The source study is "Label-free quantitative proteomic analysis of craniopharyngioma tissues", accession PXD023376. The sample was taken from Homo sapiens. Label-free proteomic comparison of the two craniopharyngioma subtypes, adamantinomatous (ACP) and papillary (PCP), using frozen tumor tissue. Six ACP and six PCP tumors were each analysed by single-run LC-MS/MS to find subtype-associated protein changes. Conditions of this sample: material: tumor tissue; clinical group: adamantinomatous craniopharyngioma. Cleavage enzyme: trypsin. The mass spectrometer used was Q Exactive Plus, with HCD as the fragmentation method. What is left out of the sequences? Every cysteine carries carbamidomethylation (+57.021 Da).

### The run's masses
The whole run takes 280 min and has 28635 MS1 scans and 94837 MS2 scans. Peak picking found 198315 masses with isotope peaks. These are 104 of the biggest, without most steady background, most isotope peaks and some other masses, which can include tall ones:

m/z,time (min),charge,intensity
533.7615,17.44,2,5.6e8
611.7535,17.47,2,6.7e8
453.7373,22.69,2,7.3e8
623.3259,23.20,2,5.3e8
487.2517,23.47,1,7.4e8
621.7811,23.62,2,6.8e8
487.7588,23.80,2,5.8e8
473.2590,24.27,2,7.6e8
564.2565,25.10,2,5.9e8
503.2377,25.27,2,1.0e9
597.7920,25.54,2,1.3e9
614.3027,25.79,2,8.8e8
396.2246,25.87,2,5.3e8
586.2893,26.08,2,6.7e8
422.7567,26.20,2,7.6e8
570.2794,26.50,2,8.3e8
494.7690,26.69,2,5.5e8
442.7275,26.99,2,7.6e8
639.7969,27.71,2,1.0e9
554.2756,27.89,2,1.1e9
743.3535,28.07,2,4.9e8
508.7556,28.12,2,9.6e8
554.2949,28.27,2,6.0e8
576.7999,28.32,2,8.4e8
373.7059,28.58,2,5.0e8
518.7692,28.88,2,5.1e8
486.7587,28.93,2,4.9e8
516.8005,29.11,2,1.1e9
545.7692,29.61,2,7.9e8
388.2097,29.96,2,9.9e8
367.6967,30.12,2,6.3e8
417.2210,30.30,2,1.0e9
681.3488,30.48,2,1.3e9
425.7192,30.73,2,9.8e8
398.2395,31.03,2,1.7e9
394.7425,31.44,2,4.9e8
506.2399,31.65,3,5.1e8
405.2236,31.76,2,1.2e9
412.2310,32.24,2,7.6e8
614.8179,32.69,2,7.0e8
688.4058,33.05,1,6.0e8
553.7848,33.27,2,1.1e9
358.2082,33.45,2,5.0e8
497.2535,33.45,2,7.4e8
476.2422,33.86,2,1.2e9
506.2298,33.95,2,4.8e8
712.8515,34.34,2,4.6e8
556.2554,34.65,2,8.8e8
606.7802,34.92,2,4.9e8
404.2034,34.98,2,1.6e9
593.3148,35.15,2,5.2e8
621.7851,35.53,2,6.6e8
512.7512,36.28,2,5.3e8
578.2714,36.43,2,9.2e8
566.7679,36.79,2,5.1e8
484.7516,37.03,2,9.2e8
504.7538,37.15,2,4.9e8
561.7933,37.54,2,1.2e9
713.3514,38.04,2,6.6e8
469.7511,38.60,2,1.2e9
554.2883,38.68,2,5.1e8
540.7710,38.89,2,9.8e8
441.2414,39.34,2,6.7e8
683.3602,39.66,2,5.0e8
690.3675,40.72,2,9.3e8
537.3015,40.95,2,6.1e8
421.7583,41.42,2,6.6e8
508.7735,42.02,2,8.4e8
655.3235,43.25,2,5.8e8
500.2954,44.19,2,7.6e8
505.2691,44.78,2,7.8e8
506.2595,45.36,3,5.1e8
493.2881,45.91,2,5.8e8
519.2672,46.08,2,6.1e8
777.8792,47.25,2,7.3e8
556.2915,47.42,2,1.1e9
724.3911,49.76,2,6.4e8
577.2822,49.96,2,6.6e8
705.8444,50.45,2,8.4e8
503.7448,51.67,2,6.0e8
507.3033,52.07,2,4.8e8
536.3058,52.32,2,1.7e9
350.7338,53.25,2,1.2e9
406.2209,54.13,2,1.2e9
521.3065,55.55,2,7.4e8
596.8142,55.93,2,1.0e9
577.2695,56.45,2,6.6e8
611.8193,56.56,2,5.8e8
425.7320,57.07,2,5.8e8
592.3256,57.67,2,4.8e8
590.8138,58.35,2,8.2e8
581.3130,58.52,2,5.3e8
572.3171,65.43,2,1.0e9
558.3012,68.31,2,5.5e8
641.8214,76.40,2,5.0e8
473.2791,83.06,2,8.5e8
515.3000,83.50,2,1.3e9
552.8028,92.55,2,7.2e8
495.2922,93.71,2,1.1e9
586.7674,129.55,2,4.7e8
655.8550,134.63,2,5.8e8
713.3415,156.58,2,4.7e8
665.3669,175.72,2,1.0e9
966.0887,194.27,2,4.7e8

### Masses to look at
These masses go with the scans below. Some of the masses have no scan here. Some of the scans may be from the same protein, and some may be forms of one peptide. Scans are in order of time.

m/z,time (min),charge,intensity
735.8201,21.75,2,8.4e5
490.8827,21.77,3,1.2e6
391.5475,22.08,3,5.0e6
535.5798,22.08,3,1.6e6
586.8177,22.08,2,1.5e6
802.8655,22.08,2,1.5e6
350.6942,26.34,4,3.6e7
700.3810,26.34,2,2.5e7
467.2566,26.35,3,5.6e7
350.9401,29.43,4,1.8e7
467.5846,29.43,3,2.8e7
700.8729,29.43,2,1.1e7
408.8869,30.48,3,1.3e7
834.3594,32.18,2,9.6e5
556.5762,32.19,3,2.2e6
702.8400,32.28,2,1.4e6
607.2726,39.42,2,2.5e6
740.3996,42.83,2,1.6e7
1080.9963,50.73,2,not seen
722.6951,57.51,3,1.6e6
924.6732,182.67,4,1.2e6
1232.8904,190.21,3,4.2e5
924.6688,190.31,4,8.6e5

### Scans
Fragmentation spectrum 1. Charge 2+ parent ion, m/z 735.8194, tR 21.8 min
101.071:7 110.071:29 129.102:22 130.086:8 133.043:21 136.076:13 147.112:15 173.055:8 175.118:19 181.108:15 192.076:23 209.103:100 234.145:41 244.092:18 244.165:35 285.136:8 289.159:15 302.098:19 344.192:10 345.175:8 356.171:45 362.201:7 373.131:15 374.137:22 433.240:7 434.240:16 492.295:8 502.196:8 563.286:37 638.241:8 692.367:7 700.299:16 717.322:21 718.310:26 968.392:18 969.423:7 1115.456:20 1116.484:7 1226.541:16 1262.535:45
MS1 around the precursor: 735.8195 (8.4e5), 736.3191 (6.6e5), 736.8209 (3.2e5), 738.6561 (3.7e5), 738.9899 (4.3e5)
Sequence: AHFFSDKDECSK (0.99)
Protein: Bone morphogenetic protein 1 (BMP1, P13497) (or a close relative)
Peak annotations: 110.071 Imm-H, 129.102 y1-H2O, 130.086 y1-NH3, 133.043 Imm-C(cam), 147.112 y1, 181.108 a2, 209.103 b2, 234.145 y2, 285.136 internal HF, 356.171 b3, 638.241 y5, 700.299 y11++, 968.392 y8, 1115.456 y9, 1262.535 y10

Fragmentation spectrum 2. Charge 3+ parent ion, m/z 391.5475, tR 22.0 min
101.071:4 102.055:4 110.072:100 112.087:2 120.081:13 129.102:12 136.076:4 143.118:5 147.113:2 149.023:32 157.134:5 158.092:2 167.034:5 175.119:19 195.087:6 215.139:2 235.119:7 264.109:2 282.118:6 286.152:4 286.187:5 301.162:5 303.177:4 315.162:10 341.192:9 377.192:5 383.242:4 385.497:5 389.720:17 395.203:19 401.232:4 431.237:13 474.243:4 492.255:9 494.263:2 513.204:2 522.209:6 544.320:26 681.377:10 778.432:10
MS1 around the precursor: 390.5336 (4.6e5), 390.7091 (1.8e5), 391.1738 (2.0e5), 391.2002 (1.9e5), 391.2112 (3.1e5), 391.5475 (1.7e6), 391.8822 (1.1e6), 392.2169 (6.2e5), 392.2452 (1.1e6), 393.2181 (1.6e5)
Sequence: HGSLPHLQQR (0.99)
Protein: V-set and immunoglobulin domain-containing protein 8 (VSIG8, P0DPA2)
Peak annotations: 101.071 Imm-Q, 110.072 Imm-H, 112.087 Imm-R-NH3, 158.092 y1-NH3, 175.119 y1, 195.087 b2, 235.119 internal PH, 264.109 b3-H2O, 282.118 b3, 286.152 y2-NH3, 303.177 y2, 315.162 b6++, 341.192 y5++, 377.192 b4-H2O, 389.720 y6++, 395.203 b4, 431.237 y3, 474.243 b5-H2O, 492.255 b5, 544.320 y4, 681.377 y5, 778.432 y6

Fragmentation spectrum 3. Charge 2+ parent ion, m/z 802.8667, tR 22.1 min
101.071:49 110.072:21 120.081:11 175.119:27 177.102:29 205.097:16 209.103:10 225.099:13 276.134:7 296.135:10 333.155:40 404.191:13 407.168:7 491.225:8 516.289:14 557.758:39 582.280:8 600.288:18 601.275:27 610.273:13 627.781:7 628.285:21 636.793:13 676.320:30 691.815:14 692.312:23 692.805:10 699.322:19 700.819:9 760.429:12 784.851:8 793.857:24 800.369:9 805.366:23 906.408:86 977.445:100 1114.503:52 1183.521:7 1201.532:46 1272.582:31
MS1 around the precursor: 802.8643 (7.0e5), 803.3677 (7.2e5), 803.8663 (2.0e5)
Sequence: GFQASHATECGGQVR (0.99)
Protein: Bone morphogenetic protein 1 (BMP1, P13497)
Peak annotations: 101.071 Imm-Q, 110.072 Imm-H, 120.081 Imm-F, 175.119 y1, 177.102 a2, 205.097 b2, 209.103 internal HA, 225.099 internal SH, 276.134 internal FQ, 296.135 internal ASH, 333.155 b3, 404.191 b4, 491.225 b5, 516.289 y5, 557.758 y10++, 600.288 a6, 601.275 y11++, 610.273 b6-H2O, 627.781 y12-H2O++, 628.285 b6, 636.793 y12++, 676.320 y6, 691.815 y13-H2O++, 692.312 y13-NH3++, 699.322 b7, 700.819 y13++, 793.857 p-H2O++, 800.369 b8, 805.366 y7, 906.408 y8, 977.445 y9, 1114.503 y10, 1183.521 y11-H2O, 1201.532 y11, 1272.582 y12

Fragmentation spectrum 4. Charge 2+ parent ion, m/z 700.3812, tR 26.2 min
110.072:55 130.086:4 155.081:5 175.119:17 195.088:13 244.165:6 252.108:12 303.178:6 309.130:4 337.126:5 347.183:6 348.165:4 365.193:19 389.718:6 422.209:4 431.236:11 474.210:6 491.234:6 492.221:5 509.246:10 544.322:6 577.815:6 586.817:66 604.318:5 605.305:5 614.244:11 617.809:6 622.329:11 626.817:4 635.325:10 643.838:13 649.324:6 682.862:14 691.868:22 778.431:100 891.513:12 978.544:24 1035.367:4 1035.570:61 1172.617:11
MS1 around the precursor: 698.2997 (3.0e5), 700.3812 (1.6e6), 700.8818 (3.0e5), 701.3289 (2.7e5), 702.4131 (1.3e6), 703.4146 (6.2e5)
Relative to scan 2, this peptide measures about 227.13 Da heavier. The peaks in common include scan 2's y1, y2, y3, y4, y6 and y6++. Shifted by that mass: scan 2's b2 to 422.209 (b4 here), b3 to 509.246 (b5 here), b4 to 622.329 (b6 here).
Sequence: INHGSLPHLQQR (0.99)
Protein: V-set and immunoglobulin domain-containing protein 8 (VSIG8, P0DPA2)
Peak annotations: 110.072 Imm-H, 175.119 y1, 195.088 internal HG, 252.108 internal NH, 303.178 y2, 309.130 internal NHG, 347.183 b3-H2O, 348.165 b3-NH3, 365.193 b3, 389.718 y6++, 422.209 b4, 431.236 y3, 491.234 b5-H2O, 492.221 b5-NH3, 509.246 b5, 544.322 y4, 577.815 y10-H2O++, 586.817 y10++, 604.318 b6-H2O, 605.305 b6-NH3, 622.329 b6, 635.325 y11-NH3++, 643.838 y11++, 691.868 p-NH3++, 778.431 y6, 891.513 y7, 978.544 y8, 1035.570 y9, 1172.617 y10

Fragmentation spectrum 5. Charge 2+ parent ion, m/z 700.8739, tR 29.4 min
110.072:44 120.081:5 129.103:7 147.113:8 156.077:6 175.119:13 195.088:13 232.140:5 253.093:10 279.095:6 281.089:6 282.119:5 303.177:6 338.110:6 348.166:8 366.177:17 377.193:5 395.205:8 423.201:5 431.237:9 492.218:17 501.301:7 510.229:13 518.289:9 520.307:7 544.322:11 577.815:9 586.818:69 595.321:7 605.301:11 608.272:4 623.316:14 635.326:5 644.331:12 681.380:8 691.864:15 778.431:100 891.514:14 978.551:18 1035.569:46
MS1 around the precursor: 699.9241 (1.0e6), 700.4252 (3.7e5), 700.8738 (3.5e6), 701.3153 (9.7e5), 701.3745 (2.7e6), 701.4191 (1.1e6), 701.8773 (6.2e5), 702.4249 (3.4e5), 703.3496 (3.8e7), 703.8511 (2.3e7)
Compared with scan 4, the neutral mass is about 0.99 Da heavier. The peaks in common include that scan's y2, y3, y4, y6, y7, y8, y9 and y10++. Shifted by that mass, divided by the ion's charge: that scan's b3 to 366.177, b4 to 423.201, b5 to 510.229, b6 to 623.316, y11++ to 644.331.
Sequence: IN[Deamidated]HGSLPHLQQR (0.99)
Protein: V-set and immunoglobulin domain-containing protein 8 (VSIG8, P0DPA2)
Peak annotations: 110.072 Imm-H, 175.119 y1, 195.088 internal HG, 253.093 internal N[Deamidated]H, 282.119 internal HGS, 303.177 y2, 348.166 b3-H2O, 366.177 b3, 395.205 a4, 423.201 b4, 431.237 y3, 492.218 b5-H2O, 510.229 b5, 518.289 y9++, 544.322 y4, 577.815 y10-H2O++, 586.818 y10++, 595.321 a6, 605.301 b6-H2O, 623.316 b6, 635.326 y11-H2O++, 644.331 y11++, 681.380 y5, 691.864 p-H2O++, 778.431 y6, 891.514 y7, 978.551 y8, 1035.569 y9

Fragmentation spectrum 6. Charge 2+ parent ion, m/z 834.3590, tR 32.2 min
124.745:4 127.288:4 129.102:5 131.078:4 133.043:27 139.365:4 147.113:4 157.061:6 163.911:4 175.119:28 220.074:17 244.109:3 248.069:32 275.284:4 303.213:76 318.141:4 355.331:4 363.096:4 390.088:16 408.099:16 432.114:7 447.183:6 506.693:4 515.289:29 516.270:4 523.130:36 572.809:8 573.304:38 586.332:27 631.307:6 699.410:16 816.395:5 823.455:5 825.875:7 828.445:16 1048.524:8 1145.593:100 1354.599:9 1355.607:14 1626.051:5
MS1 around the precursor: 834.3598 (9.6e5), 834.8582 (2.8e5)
Sequence: CSCDPGYELAPDKR (0.99)
Protein: Bone morphogenetic protein 1 (BMP1, P13497)
Peak annotations: 133.043 a1, 175.119 y1, 220.074 a2, 248.069 b2, 303.213 y2, 318.141 internal PGY, 363.096 internal SCD, 390.088 b3-H2O, 408.099 b3, 447.183 internal PGYE, 515.289 y4, 516.270 y9-NH3++, 523.130 b4, 573.304 y10++, 586.332 y5, 631.307 internal PGYELA, 699.410 y6, 828.445 y7, 1048.524 y9, 1145.593 y10

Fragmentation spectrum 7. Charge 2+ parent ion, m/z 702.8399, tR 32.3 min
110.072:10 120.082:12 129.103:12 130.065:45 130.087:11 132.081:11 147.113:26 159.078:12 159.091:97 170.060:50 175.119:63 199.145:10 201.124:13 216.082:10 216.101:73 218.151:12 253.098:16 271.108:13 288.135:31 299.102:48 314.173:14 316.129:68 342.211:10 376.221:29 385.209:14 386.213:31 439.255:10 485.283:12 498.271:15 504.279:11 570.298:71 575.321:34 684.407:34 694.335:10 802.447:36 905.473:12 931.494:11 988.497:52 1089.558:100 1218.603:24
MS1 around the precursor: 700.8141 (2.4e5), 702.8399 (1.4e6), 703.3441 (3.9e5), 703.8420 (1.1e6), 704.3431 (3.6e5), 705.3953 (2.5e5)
Sequence: WETGEVQAQSAAK (0.99)
Protein: Lymphocyte-specific protein 1 (LSP1, P33241)
Peak annotations: 129.103 y1-H2O, 130.087 y1-NH3, 147.113 y1, 159.078 internal TG, 159.091 Imm-W, 201.124 y2-NH3, 216.101 internal QS, 218.151 y2, 288.135 a2, 316.129 b2, 376.221 y4, 504.279 y5, 575.321 y6, 694.335 p-NH3++, 802.447 y8, 931.494 y9, 988.497 y10, 1089.558 y11, 1218.603 y12

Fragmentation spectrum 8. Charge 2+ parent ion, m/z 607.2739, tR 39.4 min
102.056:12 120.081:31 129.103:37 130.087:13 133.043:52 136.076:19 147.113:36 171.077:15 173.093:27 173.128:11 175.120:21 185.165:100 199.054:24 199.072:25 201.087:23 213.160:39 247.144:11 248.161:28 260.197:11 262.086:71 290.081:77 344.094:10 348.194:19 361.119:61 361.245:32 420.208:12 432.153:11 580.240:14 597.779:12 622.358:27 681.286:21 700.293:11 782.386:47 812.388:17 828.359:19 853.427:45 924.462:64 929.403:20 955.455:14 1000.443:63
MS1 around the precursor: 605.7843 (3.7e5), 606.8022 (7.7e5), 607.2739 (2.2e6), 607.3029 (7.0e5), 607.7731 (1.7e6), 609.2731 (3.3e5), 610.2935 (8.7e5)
Sequence: CEAACGGFLTK (0.90)
Protein: Bone morphogenetic protein 1 (BMP1, P13497)
Peak annotations: 102.056 Imm-E, 120.081 Imm-F, 129.103 y1-H2O, 130.087 y1-NH3, 133.043 a1, 147.113 y1, 173.093 internal EA-CO, 201.087 internal EA, 248.161 y2, 262.086 a2, 290.081 b2, 361.119 b3, 361.245 y3, 432.153 b4, 622.358 y6, 782.386 y7, 853.427 y8, 924.462 y9

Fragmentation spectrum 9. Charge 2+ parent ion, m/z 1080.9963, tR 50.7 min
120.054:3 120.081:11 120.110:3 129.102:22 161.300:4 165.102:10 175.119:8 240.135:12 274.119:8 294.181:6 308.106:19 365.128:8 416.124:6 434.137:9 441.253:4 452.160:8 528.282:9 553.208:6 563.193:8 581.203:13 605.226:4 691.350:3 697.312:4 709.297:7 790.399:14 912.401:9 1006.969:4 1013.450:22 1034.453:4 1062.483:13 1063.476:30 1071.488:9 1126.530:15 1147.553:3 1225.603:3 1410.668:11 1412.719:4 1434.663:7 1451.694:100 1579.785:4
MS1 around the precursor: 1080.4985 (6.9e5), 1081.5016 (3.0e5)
Sequence: FCGSEKPEVITSQYNNMR at M+1 (0.99)
Protein: Bone morphogenetic protein 1 (BMP1, P13497)
Peak annotations: 120.081 Imm-F, 175.119 y1, 308.106 b2, 365.128 b3, 434.137 internal CGSE, 452.160 b4, 553.208 a5, 563.193 b5-H2O, 581.203 b5, 697.312 y5, 709.297 b6, 790.399 y13++, 912.401 y7, 1006.969 y17++, 1013.450 y8, 1034.453 b9, 1071.488 p-H2O++, 1126.530 y9, 1147.553 b10, 1225.603 y10, 1434.663 y12-NH3, 1451.694 y12, 1579.785 y13

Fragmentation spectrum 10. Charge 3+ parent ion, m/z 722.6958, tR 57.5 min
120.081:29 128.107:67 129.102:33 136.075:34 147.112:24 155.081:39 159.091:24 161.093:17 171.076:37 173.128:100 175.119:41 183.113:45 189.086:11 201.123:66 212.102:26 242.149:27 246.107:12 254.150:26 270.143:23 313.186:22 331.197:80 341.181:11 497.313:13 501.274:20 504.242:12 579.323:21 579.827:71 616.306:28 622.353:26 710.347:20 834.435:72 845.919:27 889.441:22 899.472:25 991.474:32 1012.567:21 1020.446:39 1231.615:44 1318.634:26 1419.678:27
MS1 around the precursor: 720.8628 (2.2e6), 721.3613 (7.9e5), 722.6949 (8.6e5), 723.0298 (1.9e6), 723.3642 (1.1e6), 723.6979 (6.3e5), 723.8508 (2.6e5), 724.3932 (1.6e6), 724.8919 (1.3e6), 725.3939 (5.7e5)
Sequence: VTSTSGTITSPNWPDKYPSK (0.99)
Protein: Bone morphogenetic protein 1 (BMP1, P13497)
Peak annotations: 129.102 y1-H2O, 136.075 Imm-Y, 147.112 y1, 159.091 Imm-W, 161.093 internal TS-CO, 171.076 internal TS-H2O, 173.128 a2, 183.113 b2-H2O, 189.086 internal TS, 201.123 b2, 212.102 internal PN, 246.107 internal TSG, 270.143 b3-H2O, 313.186 y3-H2O, 331.197 y3, 341.181 internal PDK, 504.242 internal PDKY, 616.306 y10++, 622.353 y5, 710.347 y12++, 834.435 y7, 845.919 y15++, 889.441 y16++, 1231.615 y10, 1318.634 y11, 1419.678 y12

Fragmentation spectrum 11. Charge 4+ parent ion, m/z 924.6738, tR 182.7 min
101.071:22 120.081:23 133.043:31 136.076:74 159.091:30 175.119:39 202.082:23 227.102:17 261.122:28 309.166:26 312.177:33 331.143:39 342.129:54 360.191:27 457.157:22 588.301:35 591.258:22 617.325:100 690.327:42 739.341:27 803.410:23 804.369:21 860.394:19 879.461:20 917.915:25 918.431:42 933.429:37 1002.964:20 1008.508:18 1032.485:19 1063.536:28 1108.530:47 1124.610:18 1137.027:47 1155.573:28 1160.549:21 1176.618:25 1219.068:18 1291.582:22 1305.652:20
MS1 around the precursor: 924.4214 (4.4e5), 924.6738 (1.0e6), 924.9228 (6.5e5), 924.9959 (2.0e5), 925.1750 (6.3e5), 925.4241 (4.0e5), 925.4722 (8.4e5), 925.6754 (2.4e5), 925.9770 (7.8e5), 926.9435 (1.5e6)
Sequence: LGCPYVLDPEDYGPNGLDIEWMQVNSDPAHHR at M+1 (0.99)
Protein: V-set and immunoglobulin domain-containing protein 8 (VSIG8, P0DPA2)
Peak annotations: 101.071 Imm-Q, 133.043 Imm-C(cam), 136.076 Imm-Y, 159.091 Imm-W, 175.119 y1, 202.082 internal NS, 227.102 internal PE, 261.122 internal PY, 309.166 y5++, 312.177 y2, 331.143 b3, 342.129 internal DPE, 360.191 internal PYV, 457.157 internal DPED, 588.301 internal PYVLD, 591.258 b5, 617.325 y5, 690.327 b6, 739.341 y12++, 803.410 b7, 860.394 y14++, 917.915 y15++, 918.431 b8, 933.429 y8, 1002.964 y17++, 1032.485 y9, 1137.027 y20++, 1160.549 y10, 1291.582 y11

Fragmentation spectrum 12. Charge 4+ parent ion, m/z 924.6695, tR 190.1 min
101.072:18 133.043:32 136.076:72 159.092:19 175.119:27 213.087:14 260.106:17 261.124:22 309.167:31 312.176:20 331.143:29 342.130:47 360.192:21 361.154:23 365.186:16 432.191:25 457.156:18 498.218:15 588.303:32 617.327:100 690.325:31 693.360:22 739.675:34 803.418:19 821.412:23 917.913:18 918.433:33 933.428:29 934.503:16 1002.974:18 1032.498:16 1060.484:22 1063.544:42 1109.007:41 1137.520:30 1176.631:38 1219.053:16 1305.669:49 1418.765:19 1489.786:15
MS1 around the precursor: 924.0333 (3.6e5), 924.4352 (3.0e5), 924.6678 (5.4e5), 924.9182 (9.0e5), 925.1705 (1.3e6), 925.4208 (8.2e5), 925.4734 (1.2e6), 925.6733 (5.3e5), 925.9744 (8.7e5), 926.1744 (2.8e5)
Sequence: LGCPYVLDPEDYGPN[Deamidated]GLDIEWMQVNSDPAHHR (0.90)
Protein: V-set and immunoglobulin domain-containing protein 8 (VSIG8, P0DPA2)
Peak annotations: 101.072 Imm-Q, 133.043 Imm-C(cam), 136.076 Imm-Y, 159.092 Imm-W, 175.119 y1, 213.087 internal DP, 260.106 internal MQ, 261.124 internal PY, 309.167 y5++, 312.176 y2, 331.143 b3, 342.130 internal DPE, 360.192 internal PYV, 457.156 internal DPED, 498.218 internal PN[Deamidated]GLD, 588.303 internal PYVLD, 617.327 y5, 690.325 b6, 739.675 y19+++, 803.418 b7, 917.913 y15++, 918.433 b8, 933.428 y8, 1002.974 y17++, 1032.498 y9, 1060.484 y18++, 1109.007 y19++, 1137.520 y20++, 1219.053 y21++

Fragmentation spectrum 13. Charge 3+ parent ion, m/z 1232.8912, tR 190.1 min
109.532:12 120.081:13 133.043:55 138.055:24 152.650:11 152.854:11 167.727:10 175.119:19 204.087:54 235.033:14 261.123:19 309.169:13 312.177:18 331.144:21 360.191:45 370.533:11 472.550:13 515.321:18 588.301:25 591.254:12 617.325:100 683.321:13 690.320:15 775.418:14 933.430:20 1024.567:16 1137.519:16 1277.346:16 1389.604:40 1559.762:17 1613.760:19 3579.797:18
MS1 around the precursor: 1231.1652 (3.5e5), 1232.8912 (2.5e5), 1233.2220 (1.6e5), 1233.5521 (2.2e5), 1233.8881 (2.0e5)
Sequence: LGCPYVLDPEDYGPN[Deamidated]GLDIEWMQVNSDPAHHR at M+1 (0.85) or other (0.15)
Protein: V-set and immunoglobulin domain-containing protein 8 (VSIG8, P0DPA2)
Peak annotations: 133.043 Imm-C(cam), 175.119 y1, 309.169 y5++, 312.177 y2, 331.144 b3, 360.191 internal PYV, 588.301 internal PYVLD, 591.254 b5, 617.325 y5, 690.320 b6, 933.430 y8, 1137.519 y20++, 1389.604 y24++

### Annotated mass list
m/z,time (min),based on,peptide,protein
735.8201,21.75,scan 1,AHFFSDKDECSK,BMP1 (or a close relative)
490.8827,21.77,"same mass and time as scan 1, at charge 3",AHFFSDKDECSK,BMP1 (or a close relative)
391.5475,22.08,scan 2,HGSLPHLQQR,VSIG8
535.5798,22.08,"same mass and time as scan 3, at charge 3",GFQASHATECGGQVR,BMP1
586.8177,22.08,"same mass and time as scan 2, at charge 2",HGSLPHLQQR,VSIG8
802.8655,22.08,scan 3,GFQASHATECGGQVR,BMP1
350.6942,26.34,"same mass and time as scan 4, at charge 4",INHGSLPHLQQR,VSIG8
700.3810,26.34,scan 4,INHGSLPHLQQR,VSIG8
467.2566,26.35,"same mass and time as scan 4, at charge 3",INHGSLPHLQQR,VSIG8
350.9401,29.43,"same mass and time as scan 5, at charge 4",IN[Deamidated]HGSLPHLQQR,VSIG8
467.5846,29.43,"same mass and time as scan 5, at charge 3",IN[Deamidated]HGSLPHLQQR,VSIG8
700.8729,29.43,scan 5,IN[Deamidated]HGSLPHLQQR,VSIG8
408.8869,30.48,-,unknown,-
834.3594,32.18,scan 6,CSCDPGYELAPDKR,BMP1
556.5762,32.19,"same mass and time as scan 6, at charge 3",CSCDPGYELAPDKR,BMP1
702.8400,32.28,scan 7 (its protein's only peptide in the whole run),WETGEVQAQSAAK,LSP1 (rests on one peptide)
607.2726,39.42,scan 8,CEAACGGFLTK,BMP1
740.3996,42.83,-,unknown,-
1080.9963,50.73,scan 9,FCGSEKPEVITSQYNNMR at M+1,BMP1
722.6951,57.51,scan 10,VTSTSGTITSPNWPDKYPSK,BMP1
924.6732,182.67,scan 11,LGCPYVLDPEDYGPNGLDIEWMQVNSDPAHHR at M+1,VSIG8
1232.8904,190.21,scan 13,LGCPYVLDPEDYGPN[Deamidated]GLDIEWMQVNSDPAHHR at M+1,VSIG8
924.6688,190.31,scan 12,LGCPYVLDPEDYGPN[Deamidated]GLDIEWMQVNSDPAHHR,VSIG8

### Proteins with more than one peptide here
- Scans 1, 3, 6, 8, 9 and 10: 6 peptides of Bone morphogenetic protein 1 (BMP1, P13497). These scans cover residues 572-585, 587-597, 665-682, 698-709, 751-770 and 851-865 of its 986 residues. 1 of the peptides could also come from a close relative.
- Scans 2, 4, 5, 11, 12 and 13: 3 peptides of V-set and immunoglobulin domain-containing protein 8 (VSIG8, P0DPA2). These scans cover residues 42-73 and 85-96 of its 414 residues.